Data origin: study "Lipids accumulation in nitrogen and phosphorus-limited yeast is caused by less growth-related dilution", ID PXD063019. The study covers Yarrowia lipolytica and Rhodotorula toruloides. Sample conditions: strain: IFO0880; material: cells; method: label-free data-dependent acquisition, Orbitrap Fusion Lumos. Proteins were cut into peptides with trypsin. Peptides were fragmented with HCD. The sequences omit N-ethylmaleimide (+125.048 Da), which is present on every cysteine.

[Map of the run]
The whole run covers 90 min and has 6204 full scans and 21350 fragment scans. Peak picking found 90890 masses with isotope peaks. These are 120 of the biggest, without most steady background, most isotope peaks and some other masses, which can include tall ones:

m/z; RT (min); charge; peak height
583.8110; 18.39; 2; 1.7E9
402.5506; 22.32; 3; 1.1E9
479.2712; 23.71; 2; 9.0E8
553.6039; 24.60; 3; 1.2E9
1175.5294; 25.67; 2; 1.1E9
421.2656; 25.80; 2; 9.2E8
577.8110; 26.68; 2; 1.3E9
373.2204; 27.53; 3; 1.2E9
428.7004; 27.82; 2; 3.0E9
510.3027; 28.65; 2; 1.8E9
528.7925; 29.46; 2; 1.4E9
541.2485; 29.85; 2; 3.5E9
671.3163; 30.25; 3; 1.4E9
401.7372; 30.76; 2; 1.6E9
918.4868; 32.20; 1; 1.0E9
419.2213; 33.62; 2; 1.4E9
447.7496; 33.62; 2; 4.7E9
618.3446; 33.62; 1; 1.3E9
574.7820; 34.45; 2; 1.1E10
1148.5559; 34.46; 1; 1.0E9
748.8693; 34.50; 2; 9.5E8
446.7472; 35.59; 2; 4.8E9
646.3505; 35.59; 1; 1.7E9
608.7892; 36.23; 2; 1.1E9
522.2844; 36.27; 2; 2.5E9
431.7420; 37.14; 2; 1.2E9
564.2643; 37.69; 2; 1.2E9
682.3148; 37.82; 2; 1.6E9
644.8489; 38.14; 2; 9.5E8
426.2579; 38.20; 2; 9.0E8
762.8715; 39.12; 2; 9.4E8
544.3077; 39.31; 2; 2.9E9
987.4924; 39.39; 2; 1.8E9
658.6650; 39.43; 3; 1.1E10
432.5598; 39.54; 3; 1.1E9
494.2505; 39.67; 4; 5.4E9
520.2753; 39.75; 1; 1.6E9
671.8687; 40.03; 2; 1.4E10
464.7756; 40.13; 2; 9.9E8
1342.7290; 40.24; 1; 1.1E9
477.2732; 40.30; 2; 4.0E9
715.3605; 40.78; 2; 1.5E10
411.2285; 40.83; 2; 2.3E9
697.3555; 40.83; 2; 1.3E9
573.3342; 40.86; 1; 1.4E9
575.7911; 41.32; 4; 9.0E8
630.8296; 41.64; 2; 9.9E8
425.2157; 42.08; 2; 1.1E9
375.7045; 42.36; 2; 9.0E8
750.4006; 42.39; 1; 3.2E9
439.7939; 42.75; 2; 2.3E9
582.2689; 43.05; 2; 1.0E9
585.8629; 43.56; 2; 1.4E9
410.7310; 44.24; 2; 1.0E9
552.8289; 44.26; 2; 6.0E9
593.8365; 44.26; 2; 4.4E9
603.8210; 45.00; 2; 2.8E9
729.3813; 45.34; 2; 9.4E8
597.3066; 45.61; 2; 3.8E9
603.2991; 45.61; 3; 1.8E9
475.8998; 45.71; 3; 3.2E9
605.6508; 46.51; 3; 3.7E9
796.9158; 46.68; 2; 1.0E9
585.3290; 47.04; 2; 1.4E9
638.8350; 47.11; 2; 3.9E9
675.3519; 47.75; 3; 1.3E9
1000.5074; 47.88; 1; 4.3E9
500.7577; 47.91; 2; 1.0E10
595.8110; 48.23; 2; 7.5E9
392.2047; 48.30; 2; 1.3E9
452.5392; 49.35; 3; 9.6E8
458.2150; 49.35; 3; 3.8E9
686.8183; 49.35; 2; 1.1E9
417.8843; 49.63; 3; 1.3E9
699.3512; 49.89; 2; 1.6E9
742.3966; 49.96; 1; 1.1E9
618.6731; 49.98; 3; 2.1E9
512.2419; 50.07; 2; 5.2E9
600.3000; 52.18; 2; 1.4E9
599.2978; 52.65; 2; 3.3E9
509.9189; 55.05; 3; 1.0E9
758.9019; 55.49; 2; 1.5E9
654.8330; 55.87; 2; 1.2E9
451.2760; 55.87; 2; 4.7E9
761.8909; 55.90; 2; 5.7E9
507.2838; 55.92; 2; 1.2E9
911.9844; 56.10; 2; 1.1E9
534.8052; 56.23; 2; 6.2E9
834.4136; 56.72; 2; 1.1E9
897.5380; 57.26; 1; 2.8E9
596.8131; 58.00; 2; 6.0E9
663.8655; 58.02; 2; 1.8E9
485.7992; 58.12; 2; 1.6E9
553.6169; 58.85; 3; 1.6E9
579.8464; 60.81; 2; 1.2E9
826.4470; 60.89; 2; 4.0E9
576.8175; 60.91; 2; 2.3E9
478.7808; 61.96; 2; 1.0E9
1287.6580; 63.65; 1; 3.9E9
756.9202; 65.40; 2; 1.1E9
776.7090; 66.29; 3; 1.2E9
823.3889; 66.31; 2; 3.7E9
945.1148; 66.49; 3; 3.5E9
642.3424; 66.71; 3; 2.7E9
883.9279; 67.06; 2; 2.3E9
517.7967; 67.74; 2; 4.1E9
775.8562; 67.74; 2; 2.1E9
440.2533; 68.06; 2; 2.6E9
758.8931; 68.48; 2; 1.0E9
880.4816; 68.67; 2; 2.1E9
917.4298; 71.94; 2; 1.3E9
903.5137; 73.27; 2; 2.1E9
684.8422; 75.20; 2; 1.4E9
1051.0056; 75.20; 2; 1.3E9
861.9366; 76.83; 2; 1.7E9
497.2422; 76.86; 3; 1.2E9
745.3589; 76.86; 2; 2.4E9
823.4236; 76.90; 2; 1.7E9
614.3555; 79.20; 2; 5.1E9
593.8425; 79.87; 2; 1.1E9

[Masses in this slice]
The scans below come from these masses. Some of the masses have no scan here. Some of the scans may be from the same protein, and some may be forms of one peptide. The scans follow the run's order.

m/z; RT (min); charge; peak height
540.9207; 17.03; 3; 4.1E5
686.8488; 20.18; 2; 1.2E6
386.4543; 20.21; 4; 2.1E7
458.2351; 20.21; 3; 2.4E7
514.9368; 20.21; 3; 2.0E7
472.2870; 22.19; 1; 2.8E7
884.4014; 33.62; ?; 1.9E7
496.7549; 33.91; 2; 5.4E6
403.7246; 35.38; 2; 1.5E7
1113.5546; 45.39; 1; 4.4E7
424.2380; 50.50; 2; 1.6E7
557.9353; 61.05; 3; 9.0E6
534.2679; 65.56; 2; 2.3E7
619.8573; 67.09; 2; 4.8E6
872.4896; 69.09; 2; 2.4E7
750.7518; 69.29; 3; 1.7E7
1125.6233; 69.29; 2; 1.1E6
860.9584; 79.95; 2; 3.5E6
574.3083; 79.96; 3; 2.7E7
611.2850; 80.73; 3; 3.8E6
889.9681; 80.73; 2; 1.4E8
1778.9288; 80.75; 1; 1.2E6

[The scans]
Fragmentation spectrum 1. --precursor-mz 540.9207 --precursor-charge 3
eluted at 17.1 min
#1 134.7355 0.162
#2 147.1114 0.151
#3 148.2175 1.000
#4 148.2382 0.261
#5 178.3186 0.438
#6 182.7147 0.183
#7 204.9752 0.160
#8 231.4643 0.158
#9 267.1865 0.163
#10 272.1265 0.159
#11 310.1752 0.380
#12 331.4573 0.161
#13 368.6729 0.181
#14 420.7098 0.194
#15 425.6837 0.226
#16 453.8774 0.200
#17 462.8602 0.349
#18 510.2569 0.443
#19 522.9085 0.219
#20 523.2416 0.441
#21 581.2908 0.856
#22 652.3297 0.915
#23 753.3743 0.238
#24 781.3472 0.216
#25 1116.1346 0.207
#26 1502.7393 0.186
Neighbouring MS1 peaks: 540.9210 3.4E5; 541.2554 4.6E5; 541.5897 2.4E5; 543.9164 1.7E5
Best match: QPHETTSSTAAAEYK - very strong
Source protein: Small subunit of acetolactate synthase-domain containing protein (FGENESH: predicted gene_11.97, A0A0K3CMP7)
Peak labels:
- 147.1114: y1+
- 310.1752: y2+
- 368.6729: y7-NH3++
- 420.7098: y8++
- 425.6837: b8-H2O++
- 510.2569: y4+
- 581.2908: y5+
- 652.3297: y6+
- 753.3743: y7+
- 781.3472: b7+

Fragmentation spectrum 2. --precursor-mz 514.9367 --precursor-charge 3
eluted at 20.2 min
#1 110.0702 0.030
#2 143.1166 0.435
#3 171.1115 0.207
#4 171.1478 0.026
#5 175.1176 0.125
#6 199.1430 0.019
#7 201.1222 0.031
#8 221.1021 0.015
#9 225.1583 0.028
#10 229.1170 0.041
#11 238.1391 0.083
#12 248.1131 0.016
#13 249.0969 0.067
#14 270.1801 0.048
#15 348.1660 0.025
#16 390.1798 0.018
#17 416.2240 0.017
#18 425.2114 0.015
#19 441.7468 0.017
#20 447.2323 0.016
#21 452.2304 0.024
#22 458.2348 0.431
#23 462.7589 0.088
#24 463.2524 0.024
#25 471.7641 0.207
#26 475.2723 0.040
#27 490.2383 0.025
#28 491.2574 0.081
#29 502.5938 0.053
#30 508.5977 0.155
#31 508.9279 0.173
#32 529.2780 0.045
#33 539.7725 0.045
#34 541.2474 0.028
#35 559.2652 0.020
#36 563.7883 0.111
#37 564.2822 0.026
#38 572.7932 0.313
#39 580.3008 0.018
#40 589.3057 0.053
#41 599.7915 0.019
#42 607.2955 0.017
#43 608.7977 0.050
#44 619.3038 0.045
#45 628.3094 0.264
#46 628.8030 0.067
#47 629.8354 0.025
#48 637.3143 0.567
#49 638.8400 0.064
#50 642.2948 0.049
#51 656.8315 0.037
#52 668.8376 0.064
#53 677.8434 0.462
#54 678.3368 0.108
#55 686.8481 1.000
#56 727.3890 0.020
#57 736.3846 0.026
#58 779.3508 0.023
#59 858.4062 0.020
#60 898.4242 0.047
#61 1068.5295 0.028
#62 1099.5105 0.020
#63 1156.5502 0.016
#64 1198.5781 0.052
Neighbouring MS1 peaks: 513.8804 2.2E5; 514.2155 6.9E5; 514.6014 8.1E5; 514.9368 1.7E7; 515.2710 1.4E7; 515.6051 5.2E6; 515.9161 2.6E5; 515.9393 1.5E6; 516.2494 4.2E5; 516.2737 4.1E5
Best match: AVVESDVRPDGSRR - very strong
Source protein: BY PROTMAP: gi|472585019|gb|EMS22585.1| ATP-dependent helicase STH1/SNF2 [Rhodosporidium toruloides NP11] gi|647403338|emb|CDR49466.1| RHTO0S27e00276g1_1 [Rhodosporidium toruloides] (FGENESH: predicted gene_6.23, A0A0K3CFD9)
Peak labels:
- 143.1166: a2+
- 171.1115: b2+
- 171.1478: int(VV-CO)
- 175.1176: y1+
- 199.1430: int(VV)
- 201.1222: int(VE-CO)
- 229.1170: int(VE)
- 238.1391: y4++
- 270.1801: b3+
- 425.2114: y11+++
- 458.2348: y12+++
- 462.7589: y8-H2O++
- 463.2524: y8-NH3++
- 471.7641: y8++
- 475.2723: y4+
- 491.2574: y13+++
- 508.9279: precursor-H2O+++
- 529.2780: y9++
- 563.7883: y10-H2O++
- 564.2822: y10-NH3++
- 572.7932: y10++
- 628.3094: y11-H2O++
- 628.8030: y11-NH3++
- 637.3143: y11++
- 677.8434: y12-H2O++
- 678.3368: y12-NH3++
- 686.8481: y12++
- 736.3846: y13++
- 1068.5295: b10+

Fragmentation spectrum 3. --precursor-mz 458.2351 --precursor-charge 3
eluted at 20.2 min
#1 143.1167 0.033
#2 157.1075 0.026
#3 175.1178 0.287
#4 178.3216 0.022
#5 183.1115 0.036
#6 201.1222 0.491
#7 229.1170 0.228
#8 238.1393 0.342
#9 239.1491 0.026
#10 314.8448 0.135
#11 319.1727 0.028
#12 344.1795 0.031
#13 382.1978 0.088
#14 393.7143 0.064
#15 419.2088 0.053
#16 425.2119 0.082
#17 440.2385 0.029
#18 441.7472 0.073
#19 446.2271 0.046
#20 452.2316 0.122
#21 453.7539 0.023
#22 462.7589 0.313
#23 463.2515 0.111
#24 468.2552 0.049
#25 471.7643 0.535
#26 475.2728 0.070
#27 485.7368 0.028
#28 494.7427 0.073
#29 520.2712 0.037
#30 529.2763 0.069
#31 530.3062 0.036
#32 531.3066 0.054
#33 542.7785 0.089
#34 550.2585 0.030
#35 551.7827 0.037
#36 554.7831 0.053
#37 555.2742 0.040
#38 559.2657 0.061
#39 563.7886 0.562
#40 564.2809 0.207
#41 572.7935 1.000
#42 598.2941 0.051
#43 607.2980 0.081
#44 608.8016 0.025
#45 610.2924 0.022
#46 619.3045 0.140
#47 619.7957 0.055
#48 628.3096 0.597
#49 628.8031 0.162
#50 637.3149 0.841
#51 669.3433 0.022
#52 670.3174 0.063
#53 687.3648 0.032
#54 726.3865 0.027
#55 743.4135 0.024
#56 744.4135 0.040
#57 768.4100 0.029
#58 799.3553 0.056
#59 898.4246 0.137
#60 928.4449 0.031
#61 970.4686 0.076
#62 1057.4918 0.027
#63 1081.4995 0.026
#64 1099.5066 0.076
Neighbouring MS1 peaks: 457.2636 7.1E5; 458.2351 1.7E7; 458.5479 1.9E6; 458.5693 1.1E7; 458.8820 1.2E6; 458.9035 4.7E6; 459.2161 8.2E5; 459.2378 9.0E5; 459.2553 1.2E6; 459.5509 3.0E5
Against scan 2, the neutral mass is about 170.10 Da lighter. The two peak together, so the shorter may have broken off the longer in the ion source. The peaks in common include scan 2's y1+, y4+, y4++, y8++, y9++, y10++, y11++ and y11+++. Moved by the same mass: scan 2's b10+ to 898.4246 (b8+ here).
Best match: VESDVRPDGSRR - very strong
Source protein: BY PROTMAP: gi|472585019|gb|EMS22585.1| ATP-dependent helicase STH1/SNF2 [Rhodosporidium toruloides NP11] gi|647403338|emb|CDR49466.1| RHTO0S27e00276g1_1 [Rhodosporidium toruloides] (FGENESH: predicted gene_6.23, A0A0K3CFD9)
Peak labels:
- 157.1075: y1-H2O+
- 175.1178: y1+
- 201.1222: a2+
- 229.1170: b2+
- 238.1393: y4++
- 344.1795: y6++
- 382.1978: y10+++
- 425.2119: y11+++
- 452.2316: precursor-H2O+++
- 462.7589: y8-H2O++
- 463.2515: y8-NH3++
- 468.2552: int(DVRP)
- 471.7643: y8++
- 475.2728: y4+
- 520.2712: y9-H2O++
- 529.2763: y9++
- 563.7886: y10-H2O++
- 564.2809: y10-NH3++
- 572.7935: y10++
- 628.3096: y11-H2O++
- 628.8031: y11-NH3++
- 637.3149: y11++
- 669.3433: y6-H2O+
- 898.4246: b8+

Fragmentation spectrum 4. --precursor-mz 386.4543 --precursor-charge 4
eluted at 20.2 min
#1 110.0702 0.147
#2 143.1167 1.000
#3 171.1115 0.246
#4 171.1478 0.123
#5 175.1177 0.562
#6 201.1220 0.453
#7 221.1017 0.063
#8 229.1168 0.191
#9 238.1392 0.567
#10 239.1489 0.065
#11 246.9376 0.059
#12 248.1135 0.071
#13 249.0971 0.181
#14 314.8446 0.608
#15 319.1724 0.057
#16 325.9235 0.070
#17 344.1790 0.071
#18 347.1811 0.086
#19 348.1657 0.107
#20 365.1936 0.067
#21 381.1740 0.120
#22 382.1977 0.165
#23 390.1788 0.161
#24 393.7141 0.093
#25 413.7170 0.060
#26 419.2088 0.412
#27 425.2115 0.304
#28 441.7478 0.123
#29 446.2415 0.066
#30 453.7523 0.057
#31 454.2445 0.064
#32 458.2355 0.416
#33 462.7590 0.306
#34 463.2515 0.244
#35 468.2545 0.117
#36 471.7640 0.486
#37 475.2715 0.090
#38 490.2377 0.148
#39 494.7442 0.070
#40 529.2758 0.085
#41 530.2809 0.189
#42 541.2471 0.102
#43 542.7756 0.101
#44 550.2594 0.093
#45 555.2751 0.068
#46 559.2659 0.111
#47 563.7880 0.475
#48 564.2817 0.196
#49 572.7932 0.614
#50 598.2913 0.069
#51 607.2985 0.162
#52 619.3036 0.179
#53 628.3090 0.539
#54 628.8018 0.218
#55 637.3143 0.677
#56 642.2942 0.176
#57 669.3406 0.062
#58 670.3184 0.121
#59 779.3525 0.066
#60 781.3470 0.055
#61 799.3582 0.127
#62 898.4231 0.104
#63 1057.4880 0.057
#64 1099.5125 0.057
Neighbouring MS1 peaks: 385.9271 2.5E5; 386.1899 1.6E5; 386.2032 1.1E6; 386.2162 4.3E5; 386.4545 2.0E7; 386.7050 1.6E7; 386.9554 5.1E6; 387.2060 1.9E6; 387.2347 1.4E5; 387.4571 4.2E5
The same neutral mass as scan 2, at another charge and at about the same time. Shared peaks include scan 2's y4+, y4++, y8++, y9++, y10++, y11++, y11+++ and y12+++.
Best match: AVVESDVRPDGSRR - very strong
Source protein: BY PROTMAP: gi|472585019|gb|EMS22585.1| ATP-dependent helicase STH1/SNF2 [Rhodosporidium toruloides NP11] gi|647403338|emb|CDR49466.1| RHTO0S27e00276g1_1 [Rhodosporidium toruloides] (FGENESH: predicted gene_6.23, A0A0K3CFD9)
Peak labels:
- 143.1167: a2+
- 171.1115: b2+
- 175.1177: y1+
- 201.1220: int(VE-CO)
- 229.1168: int(VE)
- 238.1392: y4++
- 314.8446: y8+++
- 344.1790: y6++
- 382.1977: y10+++
- 413.7170: y7-NH3++
- 425.2115: y11+++
- 458.2355: y12+++
- 462.7590: y8-H2O++
- 463.2515: y8-NH3++
- 468.2545: int(DVRP)
- 471.7640: y8++
- 475.2715: y4+
- 529.2758: y9++
- 563.7880: y10-H2O++
- 564.2817: y10-NH3++
- 572.7932: y10++
- 628.3090: y11-H2O++
- 628.8018: y11-NH3++
- 637.3143: y11++
- 669.3406: y6-H2O+
- 670.3184: y6-NH3+
Further peaks fit a co-eluting peptide: QHVVVSLHTHNDR (4+, m/z 386.20): b3+ 365.1936, y4+ 541.2471, y5+ 642.2942, y6+ 779.3525

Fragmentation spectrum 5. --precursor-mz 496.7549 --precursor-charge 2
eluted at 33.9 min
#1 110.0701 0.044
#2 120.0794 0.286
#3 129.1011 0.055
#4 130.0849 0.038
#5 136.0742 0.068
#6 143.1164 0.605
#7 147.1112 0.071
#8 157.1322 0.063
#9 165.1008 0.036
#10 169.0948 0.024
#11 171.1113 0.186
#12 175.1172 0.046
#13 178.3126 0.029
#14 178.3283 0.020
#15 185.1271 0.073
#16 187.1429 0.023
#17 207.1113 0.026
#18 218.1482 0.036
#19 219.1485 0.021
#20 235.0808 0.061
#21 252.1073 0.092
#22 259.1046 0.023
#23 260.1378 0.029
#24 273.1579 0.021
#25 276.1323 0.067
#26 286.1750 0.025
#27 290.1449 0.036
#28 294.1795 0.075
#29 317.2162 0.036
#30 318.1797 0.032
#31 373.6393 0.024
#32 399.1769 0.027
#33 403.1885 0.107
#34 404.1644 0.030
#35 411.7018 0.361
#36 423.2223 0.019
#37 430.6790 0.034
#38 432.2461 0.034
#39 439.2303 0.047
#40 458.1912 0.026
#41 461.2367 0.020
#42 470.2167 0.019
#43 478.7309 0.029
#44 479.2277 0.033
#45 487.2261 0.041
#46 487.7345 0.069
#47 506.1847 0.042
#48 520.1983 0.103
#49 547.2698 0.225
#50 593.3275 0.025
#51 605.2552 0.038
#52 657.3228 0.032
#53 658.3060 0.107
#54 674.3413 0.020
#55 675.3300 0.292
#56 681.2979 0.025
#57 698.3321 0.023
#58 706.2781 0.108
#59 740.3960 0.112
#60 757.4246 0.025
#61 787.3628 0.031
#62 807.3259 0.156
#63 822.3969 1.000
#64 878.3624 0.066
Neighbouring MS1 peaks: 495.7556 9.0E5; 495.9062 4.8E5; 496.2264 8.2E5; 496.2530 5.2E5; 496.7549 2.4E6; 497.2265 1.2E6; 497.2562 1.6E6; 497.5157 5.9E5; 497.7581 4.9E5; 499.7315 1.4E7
Best match: AVFQDDVAK - very strong
Source protein: BY PROTMAP: gi|472585019|gb|EMS22585.1| ATP-dependent helicase STH1/SNF2 [Rhodosporidium toruloides NP11] gi|647403338|emb|CDR49466.1| RHTO0S27e00276g1_1 [Rhodosporidium toruloides] (FGENESH: predicted gene_6.23, A0A0K3CFD9)
Peak labels:
- 120.0794: immonium F
- 129.1011: y1-H2O+
- 130.0849: y1-NH3+
- 143.1164: a2+
- 147.1112: y1+
- 171.1113: b2+
- 218.1482: y2+
- 276.1323: int(FQ)
- 317.2162: y3+
- 318.1797: b3+
- 403.1885: y7-NH3++
- 411.7018: y7++
- 432.2461: y4+
- 461.2367: y8++
- 506.1847: int(FQDD)
- 547.2698: y5+
- 657.3228: y6-H2O+
- 658.3060: y6-NH3+
- 675.3300: y6+
- 822.3969: y7+

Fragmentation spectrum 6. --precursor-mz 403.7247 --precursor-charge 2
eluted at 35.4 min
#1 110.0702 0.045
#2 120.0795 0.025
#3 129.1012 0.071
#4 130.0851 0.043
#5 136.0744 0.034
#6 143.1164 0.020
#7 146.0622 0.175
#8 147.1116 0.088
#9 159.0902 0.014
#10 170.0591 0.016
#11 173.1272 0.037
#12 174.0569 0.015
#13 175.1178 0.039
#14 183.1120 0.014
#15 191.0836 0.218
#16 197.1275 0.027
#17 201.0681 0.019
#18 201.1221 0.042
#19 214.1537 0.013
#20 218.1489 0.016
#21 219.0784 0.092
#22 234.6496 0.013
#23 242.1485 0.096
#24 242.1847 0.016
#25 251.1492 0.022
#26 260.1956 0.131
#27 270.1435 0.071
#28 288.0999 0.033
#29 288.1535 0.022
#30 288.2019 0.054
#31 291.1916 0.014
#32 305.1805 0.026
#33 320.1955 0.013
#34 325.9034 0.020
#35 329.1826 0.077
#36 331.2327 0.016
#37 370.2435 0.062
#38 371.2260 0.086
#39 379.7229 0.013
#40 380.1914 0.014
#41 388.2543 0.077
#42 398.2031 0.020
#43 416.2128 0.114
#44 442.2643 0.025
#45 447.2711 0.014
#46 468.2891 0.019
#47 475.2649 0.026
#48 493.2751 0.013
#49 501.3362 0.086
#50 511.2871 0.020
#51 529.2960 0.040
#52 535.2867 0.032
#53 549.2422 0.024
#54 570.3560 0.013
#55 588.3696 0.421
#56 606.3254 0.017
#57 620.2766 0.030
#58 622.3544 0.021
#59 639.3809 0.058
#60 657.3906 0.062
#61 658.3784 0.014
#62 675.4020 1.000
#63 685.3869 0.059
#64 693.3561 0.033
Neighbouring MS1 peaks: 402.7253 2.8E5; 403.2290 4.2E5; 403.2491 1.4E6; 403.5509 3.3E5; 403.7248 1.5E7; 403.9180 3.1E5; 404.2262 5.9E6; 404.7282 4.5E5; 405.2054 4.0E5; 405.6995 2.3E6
Best match: MSSLQLK - very strong
Source protein: BY PROTMAP: gi|472585019|gb|EMS22585.1| ATP-dependent helicase STH1/SNF2 [Rhodosporidium toruloides NP11] gi|647403338|emb|CDR49466.1| RHTO0S27e00276g1_1 [Rhodosporidium toruloides] (FGENESH: predicted gene_6.23, A0A0K3CFD9)
Peak labels:
- 129.1012: y1-H2O+
- 130.0851: y1-NH3+
- 147.1116: y1+
- 173.1272: int(SL-CO)
- 183.1120: int(SL-H2O)
- 191.0836: a2+
- 201.0681: b2-H2O+
- 201.1221: int(SL)
- 214.1537: int(LQ-CO)
- 219.0784: b2+
- 242.1485: int(LQ)
- 242.1847: y2-H2O+
- 260.1956: y2+
- 270.1435: int(SSL-H2O)
- 288.0999: b3-H2O+
- 288.1535: int(SSL)
- 329.1826: int(SLQ)
- 370.2435: y3-H2O+
- 371.2260: y3-NH3+
- 388.2543: y3+
- 416.2128: int(SSLQ)
- 442.2643: int(SLQL)
- 501.3362: y4+
- 570.3560: y5-H2O+
- 588.3696: y5+
- 657.3906: y6-H2O+
- 658.3784: y6-NH3+
- 675.4020: y6+

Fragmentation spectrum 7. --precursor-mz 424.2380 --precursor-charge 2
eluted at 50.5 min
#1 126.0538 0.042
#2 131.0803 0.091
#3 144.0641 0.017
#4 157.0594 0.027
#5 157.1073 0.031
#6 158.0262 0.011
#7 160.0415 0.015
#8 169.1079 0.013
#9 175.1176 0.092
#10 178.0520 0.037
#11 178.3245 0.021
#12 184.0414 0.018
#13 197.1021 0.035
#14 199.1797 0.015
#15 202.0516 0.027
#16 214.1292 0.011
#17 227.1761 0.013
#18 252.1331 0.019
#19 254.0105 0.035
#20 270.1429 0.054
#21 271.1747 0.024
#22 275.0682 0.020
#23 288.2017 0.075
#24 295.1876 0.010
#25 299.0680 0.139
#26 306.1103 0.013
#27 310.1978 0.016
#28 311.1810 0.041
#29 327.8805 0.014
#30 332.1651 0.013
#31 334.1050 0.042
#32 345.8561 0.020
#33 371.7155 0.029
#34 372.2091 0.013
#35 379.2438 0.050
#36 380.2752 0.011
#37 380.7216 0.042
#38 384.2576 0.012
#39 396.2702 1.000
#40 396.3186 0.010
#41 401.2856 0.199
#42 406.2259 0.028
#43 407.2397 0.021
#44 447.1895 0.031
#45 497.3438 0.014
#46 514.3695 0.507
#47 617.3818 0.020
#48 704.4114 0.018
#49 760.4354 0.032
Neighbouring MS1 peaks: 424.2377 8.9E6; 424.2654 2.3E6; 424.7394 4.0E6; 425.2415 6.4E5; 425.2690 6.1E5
Best match: MDSLLIR - very weak
Source protein: Ras family-domain containing protein (AAT19DRAFT_15883, A0A2T0A586), if the peptide is right
Peak labels:
- 157.1073: y1-H2O+
- 175.1176: y1+
- 271.1747: y2-NH3+
- 288.2017: y2+
- 306.1103: a3+
- 334.1050: b3+
- 384.2576: y3-NH3+
- 401.2856: y3+
- 447.1895: b4+
- 497.3438: y4-NH3+
- 514.3695: y4+

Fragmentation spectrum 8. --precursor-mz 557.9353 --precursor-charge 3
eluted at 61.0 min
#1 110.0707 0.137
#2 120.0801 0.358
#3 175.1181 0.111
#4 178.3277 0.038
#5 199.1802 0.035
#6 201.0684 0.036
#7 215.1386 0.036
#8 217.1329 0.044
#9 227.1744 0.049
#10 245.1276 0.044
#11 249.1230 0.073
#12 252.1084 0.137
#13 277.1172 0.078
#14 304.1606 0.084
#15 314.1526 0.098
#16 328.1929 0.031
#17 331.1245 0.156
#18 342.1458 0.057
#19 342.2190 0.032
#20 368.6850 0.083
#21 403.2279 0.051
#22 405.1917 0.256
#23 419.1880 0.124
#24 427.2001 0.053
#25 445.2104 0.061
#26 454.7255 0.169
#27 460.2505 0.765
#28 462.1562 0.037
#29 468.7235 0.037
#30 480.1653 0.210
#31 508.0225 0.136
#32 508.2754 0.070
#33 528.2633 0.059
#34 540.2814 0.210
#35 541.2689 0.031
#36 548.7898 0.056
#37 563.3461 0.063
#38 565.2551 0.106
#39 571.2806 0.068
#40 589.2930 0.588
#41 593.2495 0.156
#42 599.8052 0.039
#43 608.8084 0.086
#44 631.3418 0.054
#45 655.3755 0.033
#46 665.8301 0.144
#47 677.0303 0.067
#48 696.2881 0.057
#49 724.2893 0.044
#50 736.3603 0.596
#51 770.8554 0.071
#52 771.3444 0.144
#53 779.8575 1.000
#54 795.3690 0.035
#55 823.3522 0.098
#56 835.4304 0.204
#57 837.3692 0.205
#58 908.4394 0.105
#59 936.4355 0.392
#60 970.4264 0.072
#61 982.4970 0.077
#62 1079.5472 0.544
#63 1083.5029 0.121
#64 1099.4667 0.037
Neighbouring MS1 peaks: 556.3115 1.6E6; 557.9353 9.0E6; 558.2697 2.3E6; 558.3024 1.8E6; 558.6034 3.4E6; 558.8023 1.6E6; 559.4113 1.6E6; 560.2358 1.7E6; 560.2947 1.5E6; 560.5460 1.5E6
Best match: ICNHPFVFEGVER - very strong
Source protein: BY PROTMAP: gi|472585019|gb|EMS22585.1| ATP-dependent helicase STH1/SNF2 [Rhodosporidium toruloides NP11] gi|647403338|emb|CDR49466.1| RHTO0S27e00276g1_1 [Rhodosporidium toruloides] (FGENESH: predicted gene_6.23, A0A0K3CFD9)
Peak labels:
- 110.0707: immonium H
- 120.0801: immonium F
- 175.1181: y1+
- 217.1329: int(PF-CO)
- 245.1276: int(PF)
- 249.1230: int(FE-CO)
- 252.1084: int(NH)
- 277.1172: int(FE)
- 304.1606: y2+
- 314.1526: a2+
- 342.1458: b2+
- 368.6850: y6++
- 403.2279: y3+
- 419.1880: b6++
- 460.2505: y4+
- 468.7235: b7++
- 480.1653: int(CNH)
- 540.2814: y9++
- 565.2551: a4+
- 571.2806: y5-H2O+
- 589.2930: y5+
- 593.2495: b4+
- 599.8052: y10-H2O++
- 608.8084: y10++
- 665.8301: y11++
- 736.3603: y6+
- 770.8554: y12-H2O++
- 771.3444: y12-NH3++
- 779.8575: y12++
- 835.4304: y7+
- 837.3692: b6+
- 908.4394: a7+
- 936.4355: b7+
- 982.4970: y8+
- 1079.5472: y9+
- 1083.5029: b8+

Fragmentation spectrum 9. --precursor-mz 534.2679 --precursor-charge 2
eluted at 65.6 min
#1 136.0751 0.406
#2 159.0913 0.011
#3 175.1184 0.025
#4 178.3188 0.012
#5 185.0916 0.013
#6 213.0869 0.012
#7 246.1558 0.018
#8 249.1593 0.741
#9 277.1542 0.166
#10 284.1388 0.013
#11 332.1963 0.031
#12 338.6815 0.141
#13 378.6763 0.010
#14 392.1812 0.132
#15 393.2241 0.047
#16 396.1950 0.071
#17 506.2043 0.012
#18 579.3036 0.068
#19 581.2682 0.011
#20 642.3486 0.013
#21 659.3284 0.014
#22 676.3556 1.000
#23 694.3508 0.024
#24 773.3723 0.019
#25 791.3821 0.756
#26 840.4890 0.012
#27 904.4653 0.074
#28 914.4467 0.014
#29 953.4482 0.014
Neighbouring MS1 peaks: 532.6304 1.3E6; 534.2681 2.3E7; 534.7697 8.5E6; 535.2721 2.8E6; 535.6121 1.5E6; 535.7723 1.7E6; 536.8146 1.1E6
Best match: YIDPWFAR - very strong
Source protein: Cytochrome P450 (AAT19DRAFT_10304, A0A2T0A0A8)
Peak labels:
- 136.0751: immonium Y
- 159.0913: immonium W
- 175.1184: y1+
- 185.0916: int(DP-CO)
- 213.0869: int(DP)
- 246.1558: y2+
- 249.1593: a2+
- 277.1542: b2+
- 284.1388: int(PW)
- 338.6815: y5++
- 392.1812: b3+
- 393.2241: y3+
- 396.1950: y6++
- 579.3036: y4+
- 659.3284: y5-NH3+
- 676.3556: y5+
- 773.3723: y6-H2O+
- 791.3821: y6+
- 904.4653: y7+

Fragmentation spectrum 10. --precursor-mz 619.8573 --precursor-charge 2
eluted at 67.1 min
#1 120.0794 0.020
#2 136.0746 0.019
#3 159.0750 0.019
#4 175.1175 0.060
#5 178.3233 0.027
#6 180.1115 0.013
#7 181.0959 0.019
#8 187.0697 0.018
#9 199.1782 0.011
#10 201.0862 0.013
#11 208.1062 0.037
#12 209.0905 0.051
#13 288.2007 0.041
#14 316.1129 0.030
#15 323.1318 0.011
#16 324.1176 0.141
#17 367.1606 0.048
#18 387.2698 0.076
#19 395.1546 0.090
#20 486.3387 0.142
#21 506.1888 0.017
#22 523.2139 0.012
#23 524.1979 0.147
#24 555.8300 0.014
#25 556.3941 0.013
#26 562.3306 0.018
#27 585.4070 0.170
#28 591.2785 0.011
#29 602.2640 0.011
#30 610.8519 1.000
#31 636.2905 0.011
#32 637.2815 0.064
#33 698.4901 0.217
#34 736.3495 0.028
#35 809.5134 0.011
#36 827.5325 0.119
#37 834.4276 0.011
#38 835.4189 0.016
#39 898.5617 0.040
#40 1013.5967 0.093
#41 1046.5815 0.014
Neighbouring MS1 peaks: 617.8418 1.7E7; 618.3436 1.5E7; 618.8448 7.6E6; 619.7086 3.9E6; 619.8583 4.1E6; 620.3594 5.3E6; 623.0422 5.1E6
Best match: QPDAELVVVLR - very strong
Source protein: E3 ubiquitin-protein ligase listerin (FGENESH: predicted gene_7.520, A0A0K3CF04)
Peak labels:
- 159.0750: int(DA-CO)
- 175.1175: y1+
- 187.0697: int(DA)
- 201.0862: int(AE)
- 208.1062: b2-H2O+
- 209.0905: b2-NH3+
- 288.2007: y2+
- 316.1129: int(DAE)
- 323.1318: b3-H2O+
- 324.1176: b3-NH3+
- 387.2698: y3+
- 395.1546: b4-NH3+
- 486.3387: y4+
- 523.2139: b5-H2O+
- 524.1979: b5-NH3+
- 555.8300: y10++
- 585.4070: y5+
- 610.8519: precursor-H2O++
- 636.2905: b6-H2O+
- 637.2815: b6-NH3+
- 698.4901: y6+
- 736.3495: b7-NH3+
- 827.5325: y7+
- 834.4276: b8-H2O+
- 835.4189: b8-NH3+
- 898.5617: y8+
- 1013.5967: y9+
- 1046.5815: b10-H2O+

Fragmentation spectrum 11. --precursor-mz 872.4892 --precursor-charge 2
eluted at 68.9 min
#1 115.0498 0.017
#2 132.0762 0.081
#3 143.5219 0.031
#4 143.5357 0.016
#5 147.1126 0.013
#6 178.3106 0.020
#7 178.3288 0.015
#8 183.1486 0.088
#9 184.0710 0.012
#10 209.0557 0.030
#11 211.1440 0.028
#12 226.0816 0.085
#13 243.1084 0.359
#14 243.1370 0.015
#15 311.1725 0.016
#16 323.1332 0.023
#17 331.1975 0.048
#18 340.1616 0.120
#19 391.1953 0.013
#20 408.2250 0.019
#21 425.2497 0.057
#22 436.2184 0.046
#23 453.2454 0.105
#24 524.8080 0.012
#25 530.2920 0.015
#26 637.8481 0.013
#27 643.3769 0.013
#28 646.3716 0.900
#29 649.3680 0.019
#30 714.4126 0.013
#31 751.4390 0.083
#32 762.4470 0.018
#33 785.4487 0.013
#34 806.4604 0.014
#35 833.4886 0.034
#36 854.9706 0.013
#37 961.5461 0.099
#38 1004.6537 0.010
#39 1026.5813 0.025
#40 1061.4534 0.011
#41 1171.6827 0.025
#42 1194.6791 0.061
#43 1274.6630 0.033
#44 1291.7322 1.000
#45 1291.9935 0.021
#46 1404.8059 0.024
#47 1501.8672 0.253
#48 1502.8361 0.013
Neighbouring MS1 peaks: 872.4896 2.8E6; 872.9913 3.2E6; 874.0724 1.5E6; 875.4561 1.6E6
Best match: NQPIPPALQAALAQPSK - very strong
Source protein: BY PROTMAP: gi|472585019|gb|EMS22585.1| ATP-dependent helicase STH1/SNF2 [Rhodosporidium toruloides NP11] gi|647403338|emb|CDR49466.1| RHTO0S27e00276g1_1 [Rhodosporidium toruloides] (FGENESH: predicted gene_6.23, A0A0K3CFD9)
Peak labels:
- 147.1126: y1+
- 183.1486: int(PI-CO)
- 211.1440: int(PI)
- 226.0816: b2-NH3+
- 243.1084: b2+
- 323.1332: b3-NH3+
- 331.1975: y3+
- 340.1616: b3+
- 425.2497: a4+
- 436.2184: b4-NH3+
- 453.2454: b4+
- 530.2920: y5+
- 643.3769: y6+
- 646.3716: y13++
- 714.4126: y7+
- 751.4390: y15++
- 785.4487: y8+
- 806.4604: y16-H2O++
- 1026.5813: y10+
- 1194.6791: y12+
- 1291.7322: y13+
- 1404.8059: y14+
- 1501.8672: y15+

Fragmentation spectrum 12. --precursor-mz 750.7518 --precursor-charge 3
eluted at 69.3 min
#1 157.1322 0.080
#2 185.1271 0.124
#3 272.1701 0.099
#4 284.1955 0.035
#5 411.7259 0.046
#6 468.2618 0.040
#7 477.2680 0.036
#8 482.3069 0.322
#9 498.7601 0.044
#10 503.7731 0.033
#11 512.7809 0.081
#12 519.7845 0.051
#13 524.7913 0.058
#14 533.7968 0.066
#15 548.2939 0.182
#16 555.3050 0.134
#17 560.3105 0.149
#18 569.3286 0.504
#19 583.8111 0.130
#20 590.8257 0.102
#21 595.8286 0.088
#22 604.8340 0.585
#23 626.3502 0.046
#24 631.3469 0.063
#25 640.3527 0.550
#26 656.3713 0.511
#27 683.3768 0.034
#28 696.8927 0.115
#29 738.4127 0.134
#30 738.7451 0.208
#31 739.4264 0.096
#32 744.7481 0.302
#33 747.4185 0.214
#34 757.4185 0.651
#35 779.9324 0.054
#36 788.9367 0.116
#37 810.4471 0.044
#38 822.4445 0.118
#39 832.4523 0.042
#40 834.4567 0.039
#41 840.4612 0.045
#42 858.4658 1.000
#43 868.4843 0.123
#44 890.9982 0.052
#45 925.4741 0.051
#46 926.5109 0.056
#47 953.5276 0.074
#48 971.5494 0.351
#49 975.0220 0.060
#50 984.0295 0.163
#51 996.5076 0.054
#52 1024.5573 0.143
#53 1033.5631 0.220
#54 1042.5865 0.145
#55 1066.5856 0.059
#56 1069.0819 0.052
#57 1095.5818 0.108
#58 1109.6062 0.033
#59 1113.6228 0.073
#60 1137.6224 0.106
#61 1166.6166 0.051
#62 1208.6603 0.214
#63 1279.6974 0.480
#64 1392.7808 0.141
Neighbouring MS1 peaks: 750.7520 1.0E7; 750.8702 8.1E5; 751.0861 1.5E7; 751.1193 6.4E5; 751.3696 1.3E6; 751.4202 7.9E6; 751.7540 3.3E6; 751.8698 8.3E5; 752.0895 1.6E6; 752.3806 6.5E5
Best match: LAVDALREPTAAALTTSSPLPR - very strong
Source protein: E3 ubiquitin-protein ligase listerin (FGENESH: predicted gene_7.520, A0A0K3CF04)
Peak labels:
- 157.1322: a2+
- 185.1271: b2+
- 272.1701: y2+
- 284.1955: b3+
- 477.2680: y9-H2O++
- 482.3069: y4+
- 524.7913: b10-H2O++
- 533.7968: b10++
- 560.3105: b11-H2O++
- 595.8286: b12-H2O++
- 604.8340: b12++
- 631.3469: b13-H2O++
- 640.3527: b13++
- 656.3713: y6+
- 683.3768: y14-NH3++
- 696.8927: b14++
- 738.4127: b15-H2O++
- 744.7481: precursor-H2O+++
- 747.4185: b15++
- 757.4185: y7+
- 788.9367: b16-H2O++
- 832.4523: b17-H2O++
- 834.4567: y16++
- 840.4612: y8-H2O+
- 858.4658: y8+
- 868.4843: b8+
- 890.9982: y17++
- 926.5109: y18++
- 971.5494: y9+
- 975.0220: y19-H2O++
- 984.0295: y19++
- 1024.5573: y20-H2O++
- 1033.5631: y20++
- 1042.5865: y10+
- 1066.5856: b10+
- 1069.0819: y21++
- 1113.6228: y11+
- 1137.6224: b11+
- 1208.6603: b12+
- 1279.6974: b13+
- 1392.7808: b14+

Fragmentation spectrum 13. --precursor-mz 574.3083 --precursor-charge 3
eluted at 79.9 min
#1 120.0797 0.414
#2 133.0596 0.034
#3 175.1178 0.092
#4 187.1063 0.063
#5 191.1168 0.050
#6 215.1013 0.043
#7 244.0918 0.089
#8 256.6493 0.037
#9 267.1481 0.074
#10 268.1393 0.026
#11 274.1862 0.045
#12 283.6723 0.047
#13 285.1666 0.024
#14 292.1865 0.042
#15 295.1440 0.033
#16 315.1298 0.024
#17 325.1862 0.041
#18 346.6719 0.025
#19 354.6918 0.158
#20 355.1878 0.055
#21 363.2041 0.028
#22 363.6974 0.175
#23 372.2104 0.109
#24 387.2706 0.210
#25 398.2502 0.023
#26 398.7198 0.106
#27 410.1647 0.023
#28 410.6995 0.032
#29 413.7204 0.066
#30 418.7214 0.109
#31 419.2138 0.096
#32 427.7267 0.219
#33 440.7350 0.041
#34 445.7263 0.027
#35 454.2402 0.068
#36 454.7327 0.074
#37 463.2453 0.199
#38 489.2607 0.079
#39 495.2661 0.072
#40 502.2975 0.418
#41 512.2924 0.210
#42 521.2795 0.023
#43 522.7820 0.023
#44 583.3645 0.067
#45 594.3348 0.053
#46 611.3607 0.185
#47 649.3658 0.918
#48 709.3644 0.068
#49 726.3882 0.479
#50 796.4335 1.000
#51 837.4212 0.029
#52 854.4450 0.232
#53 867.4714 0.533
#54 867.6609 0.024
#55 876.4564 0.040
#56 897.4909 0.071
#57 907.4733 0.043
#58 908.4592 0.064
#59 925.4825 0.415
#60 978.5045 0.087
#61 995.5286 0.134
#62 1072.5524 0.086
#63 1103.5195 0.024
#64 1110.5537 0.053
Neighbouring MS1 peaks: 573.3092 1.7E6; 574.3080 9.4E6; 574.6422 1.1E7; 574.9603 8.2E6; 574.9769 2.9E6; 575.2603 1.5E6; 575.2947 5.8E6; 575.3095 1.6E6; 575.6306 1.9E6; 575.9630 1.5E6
Best match: QRLNVDQAFFDLVR - very strong
Source protein: Ras family-domain containing protein (AAT19DRAFT_15883, A0A2T0A586)
Peak labels:
- 120.0797: immonium F
- 175.1178: y1+
- 187.1063: int(VD-CO)
- 191.1168: b3-NH3++
- 215.1013: int(VD)
- 244.0918: int(DQ)
- 256.6493: b4++
- 267.1481: int(FF-CO)
- 268.1393: b2-NH3+
- 274.1862: y2+
- 285.1666: b2+
- 295.1440: int(FF)
- 315.1298: int(DQA)
- 325.1862: y5++
- 354.6918: b6-H2O++
- 355.1878: b6-NH3++
- 363.6974: b6++
- 387.2706: y3+
- 398.2502: b3+
- 398.7198: y6++
- 418.7214: b7-H2O++
- 419.2138: b7-NH3++
- 427.7267: b7++
- 454.2402: b8-H2O++
- 454.7327: b8-NH3++
- 463.2453: b8++
- 489.2607: y8-H2O++
- 495.2661: b4-NH3+
- 502.2975: y4+
- 512.2924: b4+
- 583.3645: a5+
- 594.3348: b5-NH3+
- 611.3607: b5+
- 649.3658: y5+
- 709.3644: b6-NH3+
- 726.3882: b6+
- 796.4335: y6+
- 837.4212: b7-NH3+
- 854.4450: b7+
- 867.4714: y7+
- 897.4909: a8+
- 907.4733: b8-H2O+
- 908.4592: b8-NH3+
- 925.4825: b8+
- 978.5045: y8-NH3+
- 995.5286: y8+
- 1072.5524: b9+
- 1110.5537: y9+

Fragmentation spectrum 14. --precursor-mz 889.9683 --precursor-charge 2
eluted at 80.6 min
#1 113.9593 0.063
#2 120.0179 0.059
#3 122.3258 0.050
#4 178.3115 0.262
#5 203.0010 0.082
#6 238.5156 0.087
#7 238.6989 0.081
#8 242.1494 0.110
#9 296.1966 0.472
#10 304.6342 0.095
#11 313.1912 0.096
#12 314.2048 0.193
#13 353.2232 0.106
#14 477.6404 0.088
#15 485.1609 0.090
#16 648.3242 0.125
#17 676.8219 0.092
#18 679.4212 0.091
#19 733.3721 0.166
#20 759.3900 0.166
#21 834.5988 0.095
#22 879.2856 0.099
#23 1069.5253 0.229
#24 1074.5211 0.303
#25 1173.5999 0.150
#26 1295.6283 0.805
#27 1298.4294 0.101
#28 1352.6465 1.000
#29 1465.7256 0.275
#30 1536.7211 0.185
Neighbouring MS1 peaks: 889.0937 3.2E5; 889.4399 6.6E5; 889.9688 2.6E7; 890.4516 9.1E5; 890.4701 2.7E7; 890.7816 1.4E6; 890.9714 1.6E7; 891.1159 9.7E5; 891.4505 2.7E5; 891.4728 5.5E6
Best match: ISILGPEYFGEQLANK - strong
Source protein: Small subunit of acetolactate synthase-domain containing protein (FGENESH: predicted gene_11.97, A0A0K3CMP7)
Peak labels:
- 242.1494: int(QL)
- 296.1966: b3-H2O+
- 314.2048: b3+
- 648.3242: y11++
- 676.8219: y12++
- 733.3721: y13++
- 759.3900: y7+
- 1069.5253: y9+
- 1295.6283: y11+
- 1352.6465: y12+
- 1465.7256: y13+

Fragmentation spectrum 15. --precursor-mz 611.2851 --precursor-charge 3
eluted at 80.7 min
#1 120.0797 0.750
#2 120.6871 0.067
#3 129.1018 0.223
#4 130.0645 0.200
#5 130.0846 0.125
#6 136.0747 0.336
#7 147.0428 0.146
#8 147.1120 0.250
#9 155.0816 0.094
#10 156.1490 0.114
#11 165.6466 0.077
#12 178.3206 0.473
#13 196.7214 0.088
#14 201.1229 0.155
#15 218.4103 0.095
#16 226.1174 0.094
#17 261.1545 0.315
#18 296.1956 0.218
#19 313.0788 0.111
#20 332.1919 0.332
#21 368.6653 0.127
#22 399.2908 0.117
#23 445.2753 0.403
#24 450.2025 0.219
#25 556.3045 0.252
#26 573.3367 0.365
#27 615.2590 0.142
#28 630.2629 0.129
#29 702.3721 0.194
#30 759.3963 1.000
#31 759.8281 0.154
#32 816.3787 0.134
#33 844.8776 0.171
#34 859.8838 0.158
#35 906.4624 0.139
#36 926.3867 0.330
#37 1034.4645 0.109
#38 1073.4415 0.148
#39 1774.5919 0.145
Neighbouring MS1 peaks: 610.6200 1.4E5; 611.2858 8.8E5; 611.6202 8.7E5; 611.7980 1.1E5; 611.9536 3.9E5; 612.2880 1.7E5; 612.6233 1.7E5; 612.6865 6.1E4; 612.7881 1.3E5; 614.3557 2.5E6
Best match: ISILGPEYFGEQLANK and an iron(III) ion in place of three protons (+52.911 Da), position not fixed by the fragments - strong
Source protein: Small subunit of acetolactate synthase-domain containing protein (FGENESH: predicted gene_11.97, A0A0K3CMP7)
Peak labels:
- 120.0797: immonium F
- 129.1018: y1-H2O+
- 130.0846: y1-NH3+
- 136.0747: immonium Y
- 147.1120: y1+
- 155.0816: int(GP)
- 201.1229: b2+
- 261.1545: y2+
- 296.1956: b3-H2O+
- 332.1919: y3+
- 445.2753: y4+
- 556.3045: y5-NH3+
- 573.3367: y5+
- 702.3721: y6+
- 759.3963: y7+
- 759.8281: y13++
- 816.3787: y14++
- 859.8838: y15++
- 906.4624: y8+
- 926.3867: b8+
- 1073.4415: b9+

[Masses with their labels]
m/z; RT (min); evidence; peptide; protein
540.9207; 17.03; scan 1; QPHETTSSTAAAEYK; Small subunit of acetolactate synthase-domain containing protein (A0A0K3CMP7)
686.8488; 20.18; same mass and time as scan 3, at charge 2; VESDVRPDGSRR; BY PROTMAP: gi|472585019|gb|EMS22585.1| ATP-dependent helicase STH1/SNF2 [Rhodosporidium toruloides NP11] gi|647403338|emb|CDR49466.1| RHTO0S27e00276g1_1 [Rhodosporidium toruloides] (A0A0K3CFD9)
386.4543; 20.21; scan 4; AVVESDVRPDGSRR; BY PROTMAP: gi|472585019|gb|EMS22585.1| ATP-dependent helicase STH1/SNF2 [Rhodosporidium toruloides NP11] gi|647403338|emb|CDR49466.1| RHTO0S27e00276g1_1 [Rhodosporidium toruloides] (A0A0K3CFD9)
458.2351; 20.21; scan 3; VESDVRPDGSRR; BY PROTMAP: gi|472585019|gb|EMS22585.1| ATP-dependent helicase STH1/SNF2 [Rhodosporidium toruloides NP11] gi|647403338|emb|CDR49466.1| RHTO0S27e00276g1_1 [Rhodosporidium toruloides] (A0A0K3CFD9)
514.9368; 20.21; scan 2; AVVESDVRPDGSRR; BY PROTMAP: gi|472585019|gb|EMS22585.1| ATP-dependent helicase STH1/SNF2 [Rhodosporidium toruloides NP11] gi|647403338|emb|CDR49466.1| RHTO0S27e00276g1_1 [Rhodosporidium toruloides] (A0A0K3CFD9)
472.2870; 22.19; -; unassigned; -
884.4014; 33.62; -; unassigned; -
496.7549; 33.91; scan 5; AVFQDDVAK; BY PROTMAP: gi|472585019|gb|EMS22585.1| ATP-dependent helicase STH1/SNF2 [Rhodosporidium toruloides NP11] gi|647403338|emb|CDR49466.1| RHTO0S27e00276g1_1 [Rhodosporidium toruloides] (A0A0K3CFD9)
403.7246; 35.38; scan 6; MSSLQLK; BY PROTMAP: gi|472585019|gb|EMS22585.1| ATP-dependent helicase STH1/SNF2 [Rhodosporidium toruloides NP11] gi|647403338|emb|CDR49466.1| RHTO0S27e00276g1_1 [Rhodosporidium toruloides] (A0A0K3CFD9)
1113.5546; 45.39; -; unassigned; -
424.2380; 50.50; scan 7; MDSLLIR (only a guess); Ras family-domain containing protein (A0A2T0A586), if the peptide is right
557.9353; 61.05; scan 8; ICNHPFVFEGVER; BY PROTMAP: gi|472585019|gb|EMS22585.1| ATP-dependent helicase STH1/SNF2 [Rhodosporidium toruloides NP11] gi|647403338|emb|CDR49466.1| RHTO0S27e00276g1_1 [Rhodosporidium toruloides] (A0A0K3CFD9)
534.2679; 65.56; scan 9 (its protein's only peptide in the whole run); YIDPWFAR; Cytochrome P450 (A0A2T0A0A8) (rests on one peptide)
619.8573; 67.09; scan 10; QPDAELVVVLR; E3 ubiquitin-protein ligase listerin (A0A0K3CF04)
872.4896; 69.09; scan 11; NQPIPPALQAALAQPSK; BY PROTMAP: gi|472585019|gb|EMS22585.1| ATP-dependent helicase STH1/SNF2 [Rhodosporidium toruloides NP11] gi|647403338|emb|CDR49466.1| RHTO0S27e00276g1_1 [Rhodosporidium toruloides] (A0A0K3CFD9)
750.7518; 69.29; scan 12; LAVDALREPTAAALTTSSPLPR; E3 ubiquitin-protein ligase listerin (A0A0K3CF04)
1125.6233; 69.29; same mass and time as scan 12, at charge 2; LAVDALREPTAAALTTSSPLPR; E3 ubiquitin-protein ligase listerin (A0A0K3CF04)
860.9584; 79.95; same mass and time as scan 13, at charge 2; QRLNVDQAFFDLVR; Ras family-domain containing protein (A0A2T0A586)
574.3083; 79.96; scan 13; QRLNVDQAFFDLVR; Ras family-domain containing protein (A0A2T0A586)
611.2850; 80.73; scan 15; ISILGPEYFGEQLANK and an iron(III) ion in place of three protons (+52.911 Da), position not fixed by the fragments; Small subunit of acetolactate synthase-domain containing protein (A0A0K3CMP7)
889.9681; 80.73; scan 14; ISILGPEYFGEQLANK; Small subunit of acetolactate synthase-domain containing protein (A0A0K3CMP7)
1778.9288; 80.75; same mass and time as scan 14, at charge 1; ISILGPEYFGEQLANK; Small subunit of acetolactate synthase-domain containing protein (A0A0K3CMP7)

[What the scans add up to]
- Scans 1, 14 and 15: 2 peptides of Small subunit of acetolactate synthase-domain containing protein (FGENESH: predicted gene_11.97, A0A0K3CMP7). These scans cover residues 51-65 and 196-211 of its 357 residues.
- Scans 2, 3, 4, 5, 6, 8 and 11: 6 peptides of BY PROTMAP: gi|472585019|gb|EMS22585.1| ATP-dependent helicase STH1/SNF2 [Rhodosporidium toruloides NP11] gi|647403338|emb|CDR49466.1| RHTO0S27e00276g1_1 [Rhodosporidium toruloides] (FGENESH: predicted gene_6.23, A0A0K3CFD9). These scans cover residues 122-138, 485-493, 769-775, 813-825 and 1091-1104 of its 1329 residues.
- Scans 10 and 12: 2 peptides of E3 ubiquitin-protein ligase listerin (FGENESH: predicted gene_7.520, A0A0K3CF04). These scans cover residues 86-96 and 818-839 of its 1755 residues.